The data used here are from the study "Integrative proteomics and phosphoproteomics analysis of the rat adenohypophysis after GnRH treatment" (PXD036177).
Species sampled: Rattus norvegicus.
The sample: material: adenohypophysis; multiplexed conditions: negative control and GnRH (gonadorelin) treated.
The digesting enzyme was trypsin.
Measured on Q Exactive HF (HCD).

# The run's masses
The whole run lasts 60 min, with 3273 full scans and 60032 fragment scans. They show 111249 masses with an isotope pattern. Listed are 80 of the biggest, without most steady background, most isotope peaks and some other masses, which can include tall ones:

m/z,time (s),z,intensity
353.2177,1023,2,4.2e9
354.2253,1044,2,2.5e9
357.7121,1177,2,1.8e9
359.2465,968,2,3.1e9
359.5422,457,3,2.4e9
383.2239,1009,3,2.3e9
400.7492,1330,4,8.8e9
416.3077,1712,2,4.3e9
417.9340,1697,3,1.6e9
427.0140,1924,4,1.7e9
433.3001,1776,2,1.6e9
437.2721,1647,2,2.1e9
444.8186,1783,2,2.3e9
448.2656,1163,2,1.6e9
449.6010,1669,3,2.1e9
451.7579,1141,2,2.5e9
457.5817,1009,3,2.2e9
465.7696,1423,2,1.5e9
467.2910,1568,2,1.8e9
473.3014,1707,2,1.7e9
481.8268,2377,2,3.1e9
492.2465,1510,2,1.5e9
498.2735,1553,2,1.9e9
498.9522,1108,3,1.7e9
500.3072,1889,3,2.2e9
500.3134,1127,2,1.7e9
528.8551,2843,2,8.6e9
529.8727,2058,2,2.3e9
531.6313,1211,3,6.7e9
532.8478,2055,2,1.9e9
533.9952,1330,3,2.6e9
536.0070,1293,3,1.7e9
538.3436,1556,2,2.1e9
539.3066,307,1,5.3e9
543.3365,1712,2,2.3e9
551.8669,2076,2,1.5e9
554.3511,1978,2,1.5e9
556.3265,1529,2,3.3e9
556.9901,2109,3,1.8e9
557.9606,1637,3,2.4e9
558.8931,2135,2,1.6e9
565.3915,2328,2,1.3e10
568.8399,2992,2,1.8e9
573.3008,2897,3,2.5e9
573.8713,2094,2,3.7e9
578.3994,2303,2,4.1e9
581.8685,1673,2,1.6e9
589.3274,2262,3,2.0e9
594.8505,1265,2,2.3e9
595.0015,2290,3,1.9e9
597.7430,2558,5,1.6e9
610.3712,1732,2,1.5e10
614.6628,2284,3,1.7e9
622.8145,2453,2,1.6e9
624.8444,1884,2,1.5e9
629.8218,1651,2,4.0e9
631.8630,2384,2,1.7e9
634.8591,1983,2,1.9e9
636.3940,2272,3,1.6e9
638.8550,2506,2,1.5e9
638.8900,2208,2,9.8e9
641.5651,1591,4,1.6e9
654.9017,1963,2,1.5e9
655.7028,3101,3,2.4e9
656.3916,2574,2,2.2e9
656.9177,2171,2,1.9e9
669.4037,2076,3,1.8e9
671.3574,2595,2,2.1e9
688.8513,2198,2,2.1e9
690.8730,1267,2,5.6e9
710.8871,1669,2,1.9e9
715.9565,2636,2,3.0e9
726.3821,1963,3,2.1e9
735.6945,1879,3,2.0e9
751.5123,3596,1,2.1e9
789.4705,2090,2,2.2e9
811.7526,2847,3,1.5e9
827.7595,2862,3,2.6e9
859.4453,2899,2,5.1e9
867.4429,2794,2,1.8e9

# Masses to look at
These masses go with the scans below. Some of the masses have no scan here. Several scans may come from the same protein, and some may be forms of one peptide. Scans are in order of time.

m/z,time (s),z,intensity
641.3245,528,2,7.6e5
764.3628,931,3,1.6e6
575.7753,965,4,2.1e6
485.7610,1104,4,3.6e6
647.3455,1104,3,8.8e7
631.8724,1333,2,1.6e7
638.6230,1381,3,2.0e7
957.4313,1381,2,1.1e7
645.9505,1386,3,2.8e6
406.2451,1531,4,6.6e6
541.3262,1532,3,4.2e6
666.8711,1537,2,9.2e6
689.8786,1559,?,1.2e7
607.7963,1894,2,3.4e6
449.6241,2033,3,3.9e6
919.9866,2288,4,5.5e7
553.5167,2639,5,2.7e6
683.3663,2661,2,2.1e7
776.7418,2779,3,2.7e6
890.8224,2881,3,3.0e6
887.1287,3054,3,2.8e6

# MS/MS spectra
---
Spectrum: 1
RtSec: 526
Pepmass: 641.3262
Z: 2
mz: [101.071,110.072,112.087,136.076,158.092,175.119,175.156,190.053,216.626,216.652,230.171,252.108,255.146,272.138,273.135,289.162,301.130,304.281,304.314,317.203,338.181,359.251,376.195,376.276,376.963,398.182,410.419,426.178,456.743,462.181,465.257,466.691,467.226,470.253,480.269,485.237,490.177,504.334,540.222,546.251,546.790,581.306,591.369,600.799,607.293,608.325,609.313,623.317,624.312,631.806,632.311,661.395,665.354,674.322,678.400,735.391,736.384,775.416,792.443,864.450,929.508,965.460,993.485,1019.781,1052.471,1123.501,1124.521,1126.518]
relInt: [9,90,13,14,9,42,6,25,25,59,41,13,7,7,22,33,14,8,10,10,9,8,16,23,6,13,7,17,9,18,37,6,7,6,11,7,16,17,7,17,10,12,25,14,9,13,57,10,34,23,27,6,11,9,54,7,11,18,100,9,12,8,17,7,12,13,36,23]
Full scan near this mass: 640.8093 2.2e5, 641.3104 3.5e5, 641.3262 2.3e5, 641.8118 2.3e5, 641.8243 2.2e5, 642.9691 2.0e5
Ranked matches:
  (tmt)-SYQGAQENR | 0.99
From: ADP-ribosylation factor GTPase-activating protein 1 (Arfgap1, Q62848)
Fragment ions: 101.071 immonium Q, 112.087 immonium R-17, 136.076 immonium Y, 158.092 y(1)-17, 175.119 y(1), 230.171 whole tag, 272.138 y(2)-17, 289.162 y(2), 317.203 b(1), 480.269 b(2), 608.325 b(3), 674.322 y(6), 736.384 b(5), 864.450 b(6), 993.485 b(7)

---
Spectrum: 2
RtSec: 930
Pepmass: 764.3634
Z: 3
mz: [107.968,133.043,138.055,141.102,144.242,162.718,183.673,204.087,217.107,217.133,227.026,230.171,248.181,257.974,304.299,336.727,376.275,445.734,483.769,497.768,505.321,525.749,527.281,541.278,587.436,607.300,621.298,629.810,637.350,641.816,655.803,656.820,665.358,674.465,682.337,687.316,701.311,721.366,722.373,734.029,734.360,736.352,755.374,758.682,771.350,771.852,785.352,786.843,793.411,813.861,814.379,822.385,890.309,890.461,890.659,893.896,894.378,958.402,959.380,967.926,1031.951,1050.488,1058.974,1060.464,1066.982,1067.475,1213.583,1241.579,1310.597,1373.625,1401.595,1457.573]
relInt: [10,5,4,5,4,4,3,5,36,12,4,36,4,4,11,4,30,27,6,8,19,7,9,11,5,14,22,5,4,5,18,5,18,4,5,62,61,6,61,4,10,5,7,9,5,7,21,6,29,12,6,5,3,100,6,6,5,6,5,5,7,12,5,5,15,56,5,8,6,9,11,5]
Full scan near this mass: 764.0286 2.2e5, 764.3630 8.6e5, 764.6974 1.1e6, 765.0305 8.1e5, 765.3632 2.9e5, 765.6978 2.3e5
Ranked matches:
  (tmt)-K(tmt)SC(cam)C(cam)SC(cam)C(cam)PAGC(cam)EK(tmt) | 0.99
From: Metallothionein-3 (Mt3, P37361)
Fragment ions: 133.043 immonium C(cam), 230.171 whole tag, 376.275 y(1), 445.734 y(6)(2+), 497.768 b(4)(2+), 505.321 y(2), 525.749 y(7)(2+), 541.278 b(5)(2+), 587.436 b(1), 621.298 b(6)(2+), 665.358 y(3), 674.465 b(2), 701.311 b(7)(2+), 722.373 y(4), 758.682 parent-17(3+), 785.352 b(9)(2+), 793.411 y(5), 813.861 b(10)(2+), 890.461 y(6), 893.896 b(11)(2+), 958.402 b(12)(2+), 1050.488 y(7), 1213.583 a(6), 1241.579 b(6), 1373.625 a(7), 1401.595 b(7), 1457.573 y(10)

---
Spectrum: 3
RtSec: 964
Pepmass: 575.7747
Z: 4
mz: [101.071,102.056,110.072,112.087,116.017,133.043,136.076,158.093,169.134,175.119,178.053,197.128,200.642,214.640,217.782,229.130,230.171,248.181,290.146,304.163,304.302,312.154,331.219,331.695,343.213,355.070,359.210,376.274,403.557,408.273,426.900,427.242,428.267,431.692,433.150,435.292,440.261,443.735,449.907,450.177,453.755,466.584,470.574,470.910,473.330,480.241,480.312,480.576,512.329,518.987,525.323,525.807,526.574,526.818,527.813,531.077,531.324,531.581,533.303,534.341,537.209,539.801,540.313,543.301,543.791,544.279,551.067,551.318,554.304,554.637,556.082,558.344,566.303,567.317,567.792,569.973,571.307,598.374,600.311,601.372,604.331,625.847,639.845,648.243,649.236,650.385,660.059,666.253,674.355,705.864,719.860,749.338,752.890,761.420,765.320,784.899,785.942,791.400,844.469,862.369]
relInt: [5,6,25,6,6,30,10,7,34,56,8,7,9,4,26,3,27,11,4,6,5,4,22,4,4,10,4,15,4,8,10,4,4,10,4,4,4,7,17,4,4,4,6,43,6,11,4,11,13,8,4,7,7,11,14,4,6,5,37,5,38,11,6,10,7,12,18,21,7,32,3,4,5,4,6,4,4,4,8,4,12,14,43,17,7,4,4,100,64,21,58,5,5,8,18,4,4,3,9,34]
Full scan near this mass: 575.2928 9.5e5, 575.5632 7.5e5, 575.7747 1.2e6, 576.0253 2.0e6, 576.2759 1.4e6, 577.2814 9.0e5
Ranked matches:
  (tmt)-TPPHERPYAC(cam)PVESC(cam)DR | 0.99
From: Early growth response protein 1 (Egr1, P08154)
Fragment ions: 102.056 immonium E, 110.072 immonium H, 112.087 immonium R-17, 133.043 immonium C(cam), 136.076 immonium Y, 158.093 y(1)-17, 175.119 y(1), 230.171 whole tag, 290.146 y(2), 331.219 b(1), 331.695 b(4)(2+), 426.900 b(9)(3+), 428.267 b(2), 431.692 y(7)(2+), 433.150 y(3)-17, 450.177 y(3), 480.241 b(10)(3+), 480.576 b(10)(3+) M+1, 525.323 b(3), 537.209 y(4), 604.331 b(8)(2+), 639.845 b(9)(2+), 648.243 y(5)-18, 666.253 y(5), 719.860 b(10)(2+), 765.320 y(6), 862.369 y(7)

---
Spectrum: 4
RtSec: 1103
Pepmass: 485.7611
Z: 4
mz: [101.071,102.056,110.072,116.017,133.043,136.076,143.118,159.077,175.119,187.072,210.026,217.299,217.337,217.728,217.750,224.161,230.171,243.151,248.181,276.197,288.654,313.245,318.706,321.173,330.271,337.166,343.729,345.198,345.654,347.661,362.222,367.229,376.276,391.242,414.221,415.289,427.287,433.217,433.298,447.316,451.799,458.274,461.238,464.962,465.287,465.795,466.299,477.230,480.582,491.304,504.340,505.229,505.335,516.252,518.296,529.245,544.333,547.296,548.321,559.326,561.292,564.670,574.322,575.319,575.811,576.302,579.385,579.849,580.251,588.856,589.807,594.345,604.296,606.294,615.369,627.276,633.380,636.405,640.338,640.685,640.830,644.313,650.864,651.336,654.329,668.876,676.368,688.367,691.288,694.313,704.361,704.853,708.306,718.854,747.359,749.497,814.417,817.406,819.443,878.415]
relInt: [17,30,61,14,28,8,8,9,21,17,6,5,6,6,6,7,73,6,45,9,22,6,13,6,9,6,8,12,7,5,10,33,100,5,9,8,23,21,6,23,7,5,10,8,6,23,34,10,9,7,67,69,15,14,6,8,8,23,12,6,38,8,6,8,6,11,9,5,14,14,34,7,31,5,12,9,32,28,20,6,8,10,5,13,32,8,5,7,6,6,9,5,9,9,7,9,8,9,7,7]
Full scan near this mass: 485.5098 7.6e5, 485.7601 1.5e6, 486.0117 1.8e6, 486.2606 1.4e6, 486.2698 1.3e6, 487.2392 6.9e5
Ranked matches:
  (tmt)-DC(cam)VC(cam)K(tmt)GEEGAK(tmt) | 0.99
From: Metallothionein-3 (Mt3, P37361)
Fragment ions: 102.056 immonium E, 133.043 immonium C(cam), 224.161 y(2)(2+), 230.171 whole tag, 345.198 b(1), 376.276 y(1), 447.316 y(2), 477.230 a(2), 504.340 y(3), 505.229 b(2), 544.333 int(K(tmt)GE), 561.292 b(5)(2+), 575.319 int(C(cam)K(tmt)G), 576.302 a(3), 579.849 y(7)-18(2+), 588.856 y(7)(2+), 589.807 b(6)(2+), 604.296 b(3), 615.369 y(4)-18, 633.380 y(4), 654.329 b(7)(2+), 668.876 y(8)(2+), 704.361 int(C(cam)K(tmt)GE), 718.854 b(8)(2+), 747.359 b(9)(2+), 819.443 y(6)

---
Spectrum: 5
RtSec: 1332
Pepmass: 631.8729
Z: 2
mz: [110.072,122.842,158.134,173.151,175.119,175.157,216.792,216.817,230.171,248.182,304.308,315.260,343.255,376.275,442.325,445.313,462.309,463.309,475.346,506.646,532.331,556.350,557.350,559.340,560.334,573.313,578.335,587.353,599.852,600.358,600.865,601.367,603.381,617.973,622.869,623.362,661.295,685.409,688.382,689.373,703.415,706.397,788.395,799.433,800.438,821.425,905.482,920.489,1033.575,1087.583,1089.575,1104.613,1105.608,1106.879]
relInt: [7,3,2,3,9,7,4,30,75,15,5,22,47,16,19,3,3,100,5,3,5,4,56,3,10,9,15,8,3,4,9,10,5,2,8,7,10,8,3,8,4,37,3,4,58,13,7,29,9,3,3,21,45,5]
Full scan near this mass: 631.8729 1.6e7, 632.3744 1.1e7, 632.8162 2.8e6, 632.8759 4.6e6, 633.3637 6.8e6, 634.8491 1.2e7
Ranked matches:
  (tmt)-LVDQDSK(tmt) | 0.60
  (tmt)-VLDQDSK(tmt) | 0.10
The peaks leave doubt about the order of one residue pair.
Fragment ions (top candidate): 230.171 whole tag, 315.260 a(1), 343.255 b(1), 376.275 y(1), 442.325 b(2), 463.309 y(2), 557.350 b(3), 578.335 y(3), 622.869 parent-18(2+), 623.362 parent-17(2+), 685.409 b(4), 688.382 y(4)-18, 689.373 y(4)-17, 706.397 y(4), 800.438 b(5), 821.425 y(5), 920.489 y(6)

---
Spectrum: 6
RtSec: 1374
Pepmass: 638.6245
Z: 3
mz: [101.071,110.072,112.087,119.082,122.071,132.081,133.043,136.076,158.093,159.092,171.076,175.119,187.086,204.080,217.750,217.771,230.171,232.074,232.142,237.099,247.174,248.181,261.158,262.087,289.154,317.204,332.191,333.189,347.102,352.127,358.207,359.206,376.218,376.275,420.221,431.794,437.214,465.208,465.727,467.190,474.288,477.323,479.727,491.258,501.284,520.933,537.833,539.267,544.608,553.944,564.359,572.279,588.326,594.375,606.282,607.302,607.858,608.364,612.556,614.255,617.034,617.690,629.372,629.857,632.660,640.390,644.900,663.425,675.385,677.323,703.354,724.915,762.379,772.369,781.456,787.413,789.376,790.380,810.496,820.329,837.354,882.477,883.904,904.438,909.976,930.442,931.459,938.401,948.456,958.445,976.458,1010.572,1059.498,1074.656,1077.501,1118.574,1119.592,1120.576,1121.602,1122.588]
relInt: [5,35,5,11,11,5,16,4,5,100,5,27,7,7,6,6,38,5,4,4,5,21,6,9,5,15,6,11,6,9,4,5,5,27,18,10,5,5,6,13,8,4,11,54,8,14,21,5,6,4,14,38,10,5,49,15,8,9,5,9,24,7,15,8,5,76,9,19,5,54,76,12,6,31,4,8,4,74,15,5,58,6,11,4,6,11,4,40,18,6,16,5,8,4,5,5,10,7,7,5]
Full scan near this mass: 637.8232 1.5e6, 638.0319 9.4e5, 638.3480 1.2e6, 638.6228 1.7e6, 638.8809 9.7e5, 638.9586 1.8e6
Ranked matches:
  (tmt)-SPSSDSWTC(cam)ADASTGR | 0.99
From: ADP-ribosylation factor GTPase-activating protein 1 (Arfgap1, Q62848)
Fragment ions: 112.087 immonium R-17, 133.043 immonium C(cam), 158.093 y(1)-17, 159.092 immonium W, 175.119 y(1), 204.080 int(C(cam)A-28), 230.171 whole tag, 232.074 int(C(cam)A), 232.142 y(2), 262.087 int(TC(cam)), 317.204 b(1), 333.189 y(3), 347.102 int(C(cam)AD), 420.221 y(4), 491.258 y(5), 501.284 b(3), 588.326 b(4), 606.282 y(6), 677.323 y(7), 703.354 b(5), 772.369 b(6)-18, 790.380 b(6), 820.329 y(8)-17, 837.354 y(8), 938.401 y(9), 958.445 b(7)-18, 976.458 b(7), 1059.498 b(8)-18, 1077.501 b(8)

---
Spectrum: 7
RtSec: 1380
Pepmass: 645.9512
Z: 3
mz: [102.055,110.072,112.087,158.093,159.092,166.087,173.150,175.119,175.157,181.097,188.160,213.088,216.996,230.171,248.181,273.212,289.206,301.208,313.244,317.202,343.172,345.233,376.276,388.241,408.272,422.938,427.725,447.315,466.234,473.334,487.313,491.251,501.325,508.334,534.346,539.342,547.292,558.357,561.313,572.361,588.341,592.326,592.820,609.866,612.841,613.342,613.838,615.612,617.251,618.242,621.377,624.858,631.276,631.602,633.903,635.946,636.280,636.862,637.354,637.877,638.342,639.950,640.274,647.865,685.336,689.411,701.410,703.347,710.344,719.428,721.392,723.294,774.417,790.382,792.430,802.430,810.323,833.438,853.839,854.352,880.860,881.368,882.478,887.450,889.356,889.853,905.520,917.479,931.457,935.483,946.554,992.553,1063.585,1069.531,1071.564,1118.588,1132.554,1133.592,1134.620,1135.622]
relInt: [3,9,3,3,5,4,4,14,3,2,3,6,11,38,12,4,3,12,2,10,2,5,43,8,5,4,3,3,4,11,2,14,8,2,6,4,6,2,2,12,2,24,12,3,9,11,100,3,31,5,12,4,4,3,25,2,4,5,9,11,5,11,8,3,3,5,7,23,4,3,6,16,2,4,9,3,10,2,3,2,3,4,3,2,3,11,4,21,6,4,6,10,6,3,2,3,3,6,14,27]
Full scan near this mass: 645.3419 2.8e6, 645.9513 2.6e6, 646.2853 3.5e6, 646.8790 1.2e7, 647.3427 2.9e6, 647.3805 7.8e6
Ranked matches:
  (tmt)-SPSSDSWTC(cam)ADASTGR, carrying a sodium ion in place of a proton (+21.982 Da) at an undetermined site | 0.40
From: ADP-ribosylation factor GTPase-activating protein 1 (Arfgap1, Q62848), if the peptide is right
Fragment ions: 112.087 immonium R-17, 158.093 y(1)-17, 159.092 immonium W, 175.119 y(1), 230.171 whole tag, 289.206 a(1), 317.202 b(1), 617.251 y(11)(2+), 639.950 parent-18(3+), 640.274 parent-17(3+), 685.336 b(5)-18, 703.347 b(5), 790.382 b(6), 810.323 y(15)(2+)

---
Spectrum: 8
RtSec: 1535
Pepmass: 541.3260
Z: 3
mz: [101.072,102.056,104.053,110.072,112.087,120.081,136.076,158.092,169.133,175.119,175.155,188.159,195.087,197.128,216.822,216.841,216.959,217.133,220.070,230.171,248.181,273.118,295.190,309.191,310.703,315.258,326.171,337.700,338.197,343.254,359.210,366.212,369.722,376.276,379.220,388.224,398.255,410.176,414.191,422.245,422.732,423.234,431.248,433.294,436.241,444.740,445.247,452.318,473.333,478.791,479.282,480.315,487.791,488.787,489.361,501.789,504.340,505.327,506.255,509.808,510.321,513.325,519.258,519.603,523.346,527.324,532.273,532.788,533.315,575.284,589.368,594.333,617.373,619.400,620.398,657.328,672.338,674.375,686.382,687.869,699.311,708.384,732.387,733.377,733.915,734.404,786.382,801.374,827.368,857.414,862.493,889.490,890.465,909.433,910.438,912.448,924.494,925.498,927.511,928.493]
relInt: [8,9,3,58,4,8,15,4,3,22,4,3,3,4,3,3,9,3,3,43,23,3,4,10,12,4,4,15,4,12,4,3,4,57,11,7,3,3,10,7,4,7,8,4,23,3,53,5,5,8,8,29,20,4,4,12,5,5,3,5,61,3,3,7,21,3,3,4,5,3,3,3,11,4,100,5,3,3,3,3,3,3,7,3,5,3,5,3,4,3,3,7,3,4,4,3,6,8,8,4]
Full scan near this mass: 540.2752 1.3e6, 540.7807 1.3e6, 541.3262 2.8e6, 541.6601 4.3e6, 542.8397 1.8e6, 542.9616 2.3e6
Ranked matches:
  (tmt)-LHHGTNIPFK(tmt) | 0.99
From: Ragulator complex protein LAMTOR4 (Lamtor4, D4AD29)
Fragment ions: 110.072 immonium H, 120.081 immonium F, 195.087 int(HG), 230.171 whole tag, 273.118 int(GTN), 309.191 b(3)(2+), 310.703 y(3)(2+), 315.258 a(1), 337.700 b(4)(2+), 343.254 b(1), 376.276 y(1), 379.220 b(5)-18(2+), 388.224 b(5)(2+), 410.176 int(HGTN), 436.241 b(6)-18(2+), 445.247 b(6)(2+), 452.318 a(2), 480.315 b(2), 501.789 b(7)(2+), 523.346 y(2), 617.373 b(3), 620.398 y(3), 889.490 b(6)

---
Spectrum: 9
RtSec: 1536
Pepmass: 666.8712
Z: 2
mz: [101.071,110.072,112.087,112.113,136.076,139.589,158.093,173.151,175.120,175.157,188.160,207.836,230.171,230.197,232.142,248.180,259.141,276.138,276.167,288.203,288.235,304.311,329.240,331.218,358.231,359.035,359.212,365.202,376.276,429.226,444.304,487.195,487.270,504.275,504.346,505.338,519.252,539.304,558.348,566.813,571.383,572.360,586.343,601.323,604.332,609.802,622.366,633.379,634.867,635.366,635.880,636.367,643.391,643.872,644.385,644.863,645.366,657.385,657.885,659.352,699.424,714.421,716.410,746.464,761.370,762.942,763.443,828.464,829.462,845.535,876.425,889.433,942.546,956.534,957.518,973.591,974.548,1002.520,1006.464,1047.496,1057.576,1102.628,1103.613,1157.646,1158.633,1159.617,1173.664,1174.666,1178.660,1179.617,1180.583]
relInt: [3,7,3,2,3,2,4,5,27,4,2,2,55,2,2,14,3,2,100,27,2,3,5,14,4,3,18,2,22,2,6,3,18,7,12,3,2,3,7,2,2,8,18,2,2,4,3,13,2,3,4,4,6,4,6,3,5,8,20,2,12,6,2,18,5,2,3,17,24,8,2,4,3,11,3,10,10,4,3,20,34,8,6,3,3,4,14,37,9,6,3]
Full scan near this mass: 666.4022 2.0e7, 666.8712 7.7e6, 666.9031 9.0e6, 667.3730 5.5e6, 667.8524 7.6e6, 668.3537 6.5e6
Ranked matches:
  (tmt)-TIQAADIDTR | 0.99
From: Actin-related protein 2 (Actr2, Q5M7U6)
Fragment ions: 101.071 immonium Q, 112.087 immonium R-17, 158.093 y(1)-17, 175.120 y(1), 230.171 whole tag, 259.141 y(2)-17, 276.167 y(2), 331.218 b(1), 444.304 b(2), 504.275 y(4), 572.360 b(3), 643.391 b(4), 714.421 b(5), 761.370 y(7), 829.462 b(6), 889.433 y(8), 942.546 b(7), 1002.520 y(9), 1057.576 b(8), 1158.633 b(9)

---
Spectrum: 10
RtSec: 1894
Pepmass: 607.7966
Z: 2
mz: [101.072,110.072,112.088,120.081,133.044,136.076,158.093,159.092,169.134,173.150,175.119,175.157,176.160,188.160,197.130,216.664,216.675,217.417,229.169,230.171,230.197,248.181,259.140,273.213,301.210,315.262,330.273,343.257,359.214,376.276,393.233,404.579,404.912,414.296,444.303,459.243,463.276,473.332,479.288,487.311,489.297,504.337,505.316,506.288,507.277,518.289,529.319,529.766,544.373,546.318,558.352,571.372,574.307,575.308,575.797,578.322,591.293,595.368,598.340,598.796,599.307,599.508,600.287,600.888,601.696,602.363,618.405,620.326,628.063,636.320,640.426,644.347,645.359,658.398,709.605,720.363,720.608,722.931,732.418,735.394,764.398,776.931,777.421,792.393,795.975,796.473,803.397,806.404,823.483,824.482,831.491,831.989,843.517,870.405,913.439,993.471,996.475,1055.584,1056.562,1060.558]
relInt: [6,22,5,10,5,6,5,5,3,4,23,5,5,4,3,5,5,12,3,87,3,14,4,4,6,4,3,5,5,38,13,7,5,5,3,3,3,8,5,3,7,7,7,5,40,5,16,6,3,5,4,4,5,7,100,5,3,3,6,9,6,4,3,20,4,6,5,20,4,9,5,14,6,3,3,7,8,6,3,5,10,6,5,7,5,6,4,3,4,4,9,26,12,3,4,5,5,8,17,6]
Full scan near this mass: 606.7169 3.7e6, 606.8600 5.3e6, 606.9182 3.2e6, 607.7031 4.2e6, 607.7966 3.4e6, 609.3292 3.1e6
Ranked matches:
  (tmt)-DNFWM(ox)TR | 0.90
From: Actin-related protein 2 (Actr2, Q5M7U6)
Fragment ions: 112.088 immonium R-17, 120.081 immonium F, 158.093 y(1)-17, 159.092 immonium W, 175.119 y(1), 230.171 whole tag, 259.140 y(2)-17, 459.243 b(2), 575.797 parent-64(2+), 578.322 a(3), 598.796 parent-18(2+), 764.398 a(4), 792.393 b(4), 870.405 y(6)

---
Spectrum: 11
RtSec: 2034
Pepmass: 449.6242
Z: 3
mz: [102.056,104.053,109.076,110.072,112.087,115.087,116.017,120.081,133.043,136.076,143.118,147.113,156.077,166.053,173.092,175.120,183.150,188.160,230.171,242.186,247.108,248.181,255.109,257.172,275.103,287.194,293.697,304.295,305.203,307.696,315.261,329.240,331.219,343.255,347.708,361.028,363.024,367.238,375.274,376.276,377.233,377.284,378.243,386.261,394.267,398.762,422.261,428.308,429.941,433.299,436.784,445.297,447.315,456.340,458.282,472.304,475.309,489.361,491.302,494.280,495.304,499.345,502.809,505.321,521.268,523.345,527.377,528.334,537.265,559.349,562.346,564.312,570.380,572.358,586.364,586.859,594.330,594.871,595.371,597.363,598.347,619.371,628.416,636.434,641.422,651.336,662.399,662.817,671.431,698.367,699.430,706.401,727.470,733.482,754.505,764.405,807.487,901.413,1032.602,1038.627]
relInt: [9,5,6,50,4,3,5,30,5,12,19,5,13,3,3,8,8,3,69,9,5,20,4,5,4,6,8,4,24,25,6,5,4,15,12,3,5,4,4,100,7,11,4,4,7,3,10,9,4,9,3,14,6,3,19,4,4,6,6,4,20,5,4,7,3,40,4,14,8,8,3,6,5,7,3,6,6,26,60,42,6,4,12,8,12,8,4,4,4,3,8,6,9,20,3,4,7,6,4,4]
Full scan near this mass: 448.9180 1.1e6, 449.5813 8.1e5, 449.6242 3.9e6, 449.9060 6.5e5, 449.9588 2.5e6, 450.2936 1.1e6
Ranked matches:
  (tmt)-IDRPLFK(tmt) | 0.99
From: tRNA 4-demethylwyosine synthase (AdoMet-dependent) (Tyw1, A0ABZ3NNP0)
Fragment ions: 112.087 immonium R-17, 120.081 immonium F, 230.171 whole tag, 307.696 b(3)(2+), 315.261 a(1), 343.255 b(1), 347.708 b(4)-17(2+), 376.276 y(1), 436.784 y(5)-17(2+), 445.297 y(5)(2+), 458.282 b(2), 502.809 y(6)(2+), 523.345 y(2), 597.363 b(3)-17, 636.434 y(3), 733.482 y(4), 807.487 b(5)-17

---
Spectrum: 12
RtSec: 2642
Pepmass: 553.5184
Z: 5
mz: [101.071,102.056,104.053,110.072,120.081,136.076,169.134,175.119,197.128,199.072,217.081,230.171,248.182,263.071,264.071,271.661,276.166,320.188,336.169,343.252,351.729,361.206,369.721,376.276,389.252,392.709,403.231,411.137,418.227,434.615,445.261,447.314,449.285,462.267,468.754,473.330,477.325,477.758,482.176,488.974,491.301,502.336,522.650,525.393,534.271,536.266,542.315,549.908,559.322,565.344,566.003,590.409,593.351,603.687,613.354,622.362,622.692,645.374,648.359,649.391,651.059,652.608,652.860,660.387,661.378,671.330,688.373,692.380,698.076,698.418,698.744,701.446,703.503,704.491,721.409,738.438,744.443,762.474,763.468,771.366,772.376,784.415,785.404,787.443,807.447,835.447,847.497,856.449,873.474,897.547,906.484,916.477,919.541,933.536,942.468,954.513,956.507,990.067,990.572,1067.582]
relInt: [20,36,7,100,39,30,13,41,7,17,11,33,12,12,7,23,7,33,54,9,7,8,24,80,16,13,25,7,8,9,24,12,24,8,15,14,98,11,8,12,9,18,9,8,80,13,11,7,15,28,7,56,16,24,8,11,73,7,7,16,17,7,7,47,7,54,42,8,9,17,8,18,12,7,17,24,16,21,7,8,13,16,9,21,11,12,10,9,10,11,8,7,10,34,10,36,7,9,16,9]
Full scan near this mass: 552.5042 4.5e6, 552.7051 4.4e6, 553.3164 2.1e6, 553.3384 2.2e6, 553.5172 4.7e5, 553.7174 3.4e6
Ranked matches:
  (tmt)-K(tmt)DK(tmt)ELYTQN(deam)GILHMLDR isolated at M+1 | 0.90
From: RNA polymerase II subunit A C-terminal domain phosphatase SSU72 (Ssu72, Q4KLK9)
Fragment ions: 101.071 immonium Q, 102.056 immonium E, 104.053 immonium M, 110.072 immonium H, 136.076 immonium Y, 175.119 y(1), 230.171 whole tag, 336.169 y(5)(2+), 351.729 b(2)(2+), 392.709 y(6)(2+), 403.231 y(3), 434.615 b(5)(3+), 468.754 y(8)-18(2+), 477.758 y(8)(2+), 488.974 b(6)(3+), 522.650 b(7)(3+), 534.271 y(4), 549.908 parent-17(5+), 565.344 b(8)(3+), 603.687 b(9)(3+), 622.692 b(10)(3+), 660.387 b(11)(3+), 671.330 y(5), 698.076 b(12)(3+), 784.415 y(6), 787.443 b(14)(3+), 847.497 b(8)(2+), 933.536 b(10)(2+), 954.513 y(8), 990.067 b(11)(2+), 990.572 b(11)(2+) M+1

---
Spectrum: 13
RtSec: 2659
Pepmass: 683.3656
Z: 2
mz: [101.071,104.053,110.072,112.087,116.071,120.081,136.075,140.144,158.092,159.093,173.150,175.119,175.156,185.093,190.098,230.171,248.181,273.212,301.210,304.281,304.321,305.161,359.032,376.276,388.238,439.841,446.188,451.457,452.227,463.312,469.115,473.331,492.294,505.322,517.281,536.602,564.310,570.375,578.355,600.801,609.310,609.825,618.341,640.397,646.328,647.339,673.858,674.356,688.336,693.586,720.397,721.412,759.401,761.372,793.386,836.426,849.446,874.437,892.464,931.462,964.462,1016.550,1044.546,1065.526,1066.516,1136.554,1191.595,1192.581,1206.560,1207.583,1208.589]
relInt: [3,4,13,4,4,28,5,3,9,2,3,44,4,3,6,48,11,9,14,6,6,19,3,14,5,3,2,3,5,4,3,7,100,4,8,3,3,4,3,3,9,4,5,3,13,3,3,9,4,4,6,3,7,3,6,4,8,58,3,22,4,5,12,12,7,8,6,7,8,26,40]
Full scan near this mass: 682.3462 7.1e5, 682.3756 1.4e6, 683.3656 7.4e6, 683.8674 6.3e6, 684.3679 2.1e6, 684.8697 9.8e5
Ranked matches:
  (tmt)-ASEELDGLFR | 0.99
From: Myocyte-specific enhancer factor 2D (Mef2d, O89038)
Fragment ions: 112.087 immonium R-17, 120.081 immonium F, 158.092 y(1)-17, 175.119 y(1), 230.171 whole tag, 273.212 a(1), 301.210 b(1), 305.161 y(2)-17, 388.238 b(2), 492.294 y(4), 517.281 b(3), 646.328 b(4), 674.356 parent-18(2+), 720.397 y(6), 759.401 b(5), 849.446 y(7), 874.437 b(6), 931.462 b(7), 1016.550 a(8), 1044.546 b(8), 1065.526 y(9), 1191.595 b(9)

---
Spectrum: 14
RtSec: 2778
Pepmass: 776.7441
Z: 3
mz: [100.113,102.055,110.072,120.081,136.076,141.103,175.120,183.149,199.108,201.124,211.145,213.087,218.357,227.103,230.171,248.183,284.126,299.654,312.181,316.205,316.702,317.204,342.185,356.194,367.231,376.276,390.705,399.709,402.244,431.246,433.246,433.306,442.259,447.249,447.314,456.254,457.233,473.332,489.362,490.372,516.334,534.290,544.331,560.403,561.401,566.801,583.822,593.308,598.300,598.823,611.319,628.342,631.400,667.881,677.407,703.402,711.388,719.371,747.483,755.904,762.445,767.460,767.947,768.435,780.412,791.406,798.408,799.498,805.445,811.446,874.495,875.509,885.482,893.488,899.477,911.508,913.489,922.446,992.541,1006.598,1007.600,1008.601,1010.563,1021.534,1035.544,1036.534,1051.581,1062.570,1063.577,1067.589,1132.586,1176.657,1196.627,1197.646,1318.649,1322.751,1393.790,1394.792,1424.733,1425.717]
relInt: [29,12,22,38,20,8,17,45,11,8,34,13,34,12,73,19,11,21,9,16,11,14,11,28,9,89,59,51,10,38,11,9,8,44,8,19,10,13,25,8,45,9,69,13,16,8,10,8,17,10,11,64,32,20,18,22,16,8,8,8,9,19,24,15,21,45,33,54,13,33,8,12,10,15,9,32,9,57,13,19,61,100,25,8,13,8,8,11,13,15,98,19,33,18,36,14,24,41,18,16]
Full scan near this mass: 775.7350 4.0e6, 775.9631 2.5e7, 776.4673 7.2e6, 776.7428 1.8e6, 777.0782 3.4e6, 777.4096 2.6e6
Ranked matches:
  (tmt)-HC(cam)ALSLVGEPIMYPEINR | 0.99
From: tRNA 4-demethylwyosine synthase (AdoMet-dependent) (Tyw1, A0ABZ3NNP0)
Fragment ions: 102.055 immonium E, 110.072 immonium H, 136.076 immonium Y, 175.120 y(1), 230.171 whole tag, 284.126 int(GEP), 299.654 b(3)(2+), 342.185 int(PIM), 356.194 b(4)(2+), 367.231 b(1), 390.705 b(5)-18(2+), 399.709 b(5)(2+), 402.244 y(3), 447.249 b(6)-18(2+), 456.254 b(6)(2+), 534.290 b(8)(2+), 566.801 y(9)(2+), 598.300 b(3), 598.823 b(9)(2+), 611.319 y(5)-17, 628.342 y(5), 711.388 b(4), 780.412 b(5)-18, 791.406 y(6), 798.408 b(5), 893.488 b(6)-18, 899.477 b(14)(2+), 911.508 b(6), 922.446 y(7), 992.541 b(7)-18, 1010.563 b(7), 1035.544 y(8), 1067.589 b(8), 1132.586 y(9), 1196.627 b(9), 1318.649 y(11)

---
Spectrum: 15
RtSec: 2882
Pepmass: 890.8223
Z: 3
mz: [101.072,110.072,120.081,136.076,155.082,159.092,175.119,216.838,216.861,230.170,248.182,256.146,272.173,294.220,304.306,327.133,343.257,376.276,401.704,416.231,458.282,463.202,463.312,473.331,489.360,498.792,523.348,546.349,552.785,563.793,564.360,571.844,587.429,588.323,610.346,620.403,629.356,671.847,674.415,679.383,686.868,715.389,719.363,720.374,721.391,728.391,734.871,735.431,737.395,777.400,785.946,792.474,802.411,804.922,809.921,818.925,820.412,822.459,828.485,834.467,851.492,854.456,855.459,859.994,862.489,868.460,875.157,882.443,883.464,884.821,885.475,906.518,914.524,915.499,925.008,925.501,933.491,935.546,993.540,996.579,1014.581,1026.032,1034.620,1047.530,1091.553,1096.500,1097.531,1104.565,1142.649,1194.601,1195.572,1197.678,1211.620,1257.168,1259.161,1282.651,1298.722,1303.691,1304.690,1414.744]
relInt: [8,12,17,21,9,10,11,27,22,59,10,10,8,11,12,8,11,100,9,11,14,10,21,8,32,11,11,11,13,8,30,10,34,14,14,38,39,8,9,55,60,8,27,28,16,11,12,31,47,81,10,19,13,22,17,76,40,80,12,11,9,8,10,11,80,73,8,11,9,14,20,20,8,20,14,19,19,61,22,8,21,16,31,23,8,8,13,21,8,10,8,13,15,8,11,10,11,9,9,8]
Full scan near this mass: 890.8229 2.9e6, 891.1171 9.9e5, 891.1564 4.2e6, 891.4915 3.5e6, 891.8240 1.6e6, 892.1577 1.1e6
Ranked matches:
  (tmt)-K(tmt)PGQSWDDTYVLSDMLK(tmt) | 0.99
From: eEF1A lysine and N-terminal methyltransferase (Mettl13, A0A8I5ZV13)
Fragment ions: 101.072 immonium Q, 136.076 immonium Y, 155.082 int(PG), 159.092 immonium W, 230.170 whole tag, 294.220 b(1)(2+), 376.276 y(1), 489.360 y(2), 571.844 b(6)(2+), 587.429 b(1), 620.403 y(3), 629.356 b(7)(2+), 686.868 b(8)(2+), 728.391 b(9)-18(2+), 735.431 y(4), 737.395 b(9)(2+), 809.921 b(10)-18(2+), 818.925 b(10)(2+), 822.459 y(5), 868.460 b(11)(2+), 884.821 parent-18(3+), 925.008 b(12)(2+), 925.501 b(12)(2+) M+1, 935.546 y(6), 1026.032 b(14)(2+), 1034.620 y(7), 1091.553 b(15)(2+), 1197.678 y(8), 1298.722 y(9)

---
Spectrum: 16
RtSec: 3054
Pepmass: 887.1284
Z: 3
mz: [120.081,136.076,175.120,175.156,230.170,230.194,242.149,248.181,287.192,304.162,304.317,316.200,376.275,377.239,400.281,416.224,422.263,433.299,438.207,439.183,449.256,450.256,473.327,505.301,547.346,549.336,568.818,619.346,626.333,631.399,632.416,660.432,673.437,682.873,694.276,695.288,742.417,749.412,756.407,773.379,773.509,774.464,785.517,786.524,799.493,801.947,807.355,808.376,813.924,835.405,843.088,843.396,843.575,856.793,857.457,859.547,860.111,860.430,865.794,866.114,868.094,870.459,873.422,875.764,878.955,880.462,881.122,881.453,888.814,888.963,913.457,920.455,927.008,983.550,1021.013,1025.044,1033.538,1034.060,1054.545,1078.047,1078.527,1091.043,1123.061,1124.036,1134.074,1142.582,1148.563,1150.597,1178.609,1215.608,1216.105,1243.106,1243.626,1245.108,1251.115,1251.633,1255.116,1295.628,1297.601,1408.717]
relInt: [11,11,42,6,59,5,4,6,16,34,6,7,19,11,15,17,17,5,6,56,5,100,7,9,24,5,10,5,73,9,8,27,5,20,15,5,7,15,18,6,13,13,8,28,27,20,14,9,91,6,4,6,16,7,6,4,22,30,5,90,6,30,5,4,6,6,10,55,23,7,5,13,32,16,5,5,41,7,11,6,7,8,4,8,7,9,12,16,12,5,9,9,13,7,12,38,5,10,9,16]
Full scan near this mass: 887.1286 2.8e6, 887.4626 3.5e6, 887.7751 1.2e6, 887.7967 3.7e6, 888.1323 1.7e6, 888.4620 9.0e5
Ranked matches:
  (tmt)-FQNC(cam)K(tmt)DLFDLILTC(cam)EER | 0.99
From: RNA polymerase II subunit A C-terminal domain phosphatase SSU72 (Ssu72, Q4KLK9)
Fragment ions: 120.081 immonium F, 175.120 y(1), 230.170 whole tag, 304.162 y(2), 377.239 b(1), 505.301 b(2), 568.818 b(5)(2+), 619.346 b(3), 626.333 b(6)(2+), 682.873 b(7)(2+), 694.276 y(5), 756.407 b(8)(2+), 807.355 y(6), 813.924 b(9)(2+), 870.459 b(10)(2+), 881.122 parent-18(3+), 881.453 parent-17(3+), 920.455 y(7), 927.008 b(11)(2+), 983.550 b(12)(2+), 1021.013 y(14)(2+), 1033.538 y(8), 1034.060 b(13)(2+), 1078.047 y(15)(2+), 1148.563 y(9), 1178.609 b(15)(2+), 1295.628 y(10), 1408.717 y(11)

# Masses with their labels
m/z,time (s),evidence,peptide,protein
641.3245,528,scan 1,(tmt)-SYQGAQENR,Arfgap1
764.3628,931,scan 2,(tmt)-K(tmt)SC(cam)C(cam)SC(cam)C(cam)PAGC(cam)EK(tmt),Mt3
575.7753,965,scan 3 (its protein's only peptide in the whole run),(tmt)-TPPHERPYAC(cam)PVESC(cam)DR,Egr1 (rests on one peptide)
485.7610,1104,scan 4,(tmt)-DC(cam)VC(cam)K(tmt)GEEGAK(tmt),Mt3
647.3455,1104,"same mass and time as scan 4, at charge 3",(tmt)-DC(cam)VC(cam)K(tmt)GEEGAK(tmt),Mt3
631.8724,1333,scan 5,(tmt)-LVDQDSK(tmt) (uncertain),-
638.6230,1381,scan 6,(tmt)-SPSSDSWTC(cam)ADASTGR,Arfgap1
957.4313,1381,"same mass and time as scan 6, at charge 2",(tmt)-SPSSDSWTC(cam)ADASTGR,Arfgap1
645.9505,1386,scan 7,"(tmt)-SPSSDSWTC(cam)ADASTGR, carrying a sodium ion in place of a proton (+21.982 Da) at an undetermined site (only a guess)","Arfgap1, if the peptide is right"
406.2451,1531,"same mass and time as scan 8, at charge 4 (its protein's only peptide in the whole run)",(tmt)-LHHGTNIPFK(tmt),Lamtor4 (rests on one peptide)
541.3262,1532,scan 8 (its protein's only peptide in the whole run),(tmt)-LHHGTNIPFK(tmt),Lamtor4 (rests on one peptide)
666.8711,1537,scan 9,(tmt)-TIQAADIDTR,Actr2
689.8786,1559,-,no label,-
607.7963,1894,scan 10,(tmt)-DNFWM(ox)TR,Actr2
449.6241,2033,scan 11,(tmt)-IDRPLFK(tmt),Tyw1
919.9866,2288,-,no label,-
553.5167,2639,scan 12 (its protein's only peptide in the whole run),(tmt)-K(tmt)DK(tmt)ELYTQN(deam)GILHMLDR isolated at M+1,Ssu72 (rests on one peptide)
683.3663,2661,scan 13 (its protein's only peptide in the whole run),(tmt)-ASEELDGLFR,Mef2d (rests on one peptide)
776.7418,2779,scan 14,(tmt)-HC(cam)ALSLVGEPIMYPEINR,Tyw1
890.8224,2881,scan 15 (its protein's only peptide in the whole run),(tmt)-K(tmt)PGQSWDDTYVLSDMLK(tmt),Mettl13 (rests on one peptide)
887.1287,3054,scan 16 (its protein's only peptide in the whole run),(tmt)-FQNC(cam)K(tmt)DLFDLILTC(cam)EER,Ssu72 (rests on one peptide)

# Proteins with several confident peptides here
- Scans 1 and 6: 2 peptides of ADP-ribosylation factor GTPase-activating protein 1 (Arfgap1, Q62848). These scans cover residues 174-182 and 342-357 of its 415 residues. Scan 7 may belong here too.
- Scans 2 and 4: 2 peptides of Metallothionein-3 (Mt3, P37361). These scans cover residues 32-44 and 48-58 of its 66 residues.
- Scans 9 and 10: 2 peptides of Actin-related protein 2 (Actr2, Q5M7U6). These scans cover residues 285-294 and 369-375 of its 394 residues.
- Scans 11 and 14: 2 peptides of tRNA 4-demethylwyosine synthase (AdoMet-dependent) (Tyw1, A0ABZ3NNP0). These scans cover residues 579-596 and 644-650 of its 832 residues.
- Scans 12 and 16: 2 peptides of RNA polymerase II subunit A C-terminal domain phosphatase SSU72 (Ssu72, Q4KLK9). These scans cover residues 71-87 and 98-114 of its 194 residues.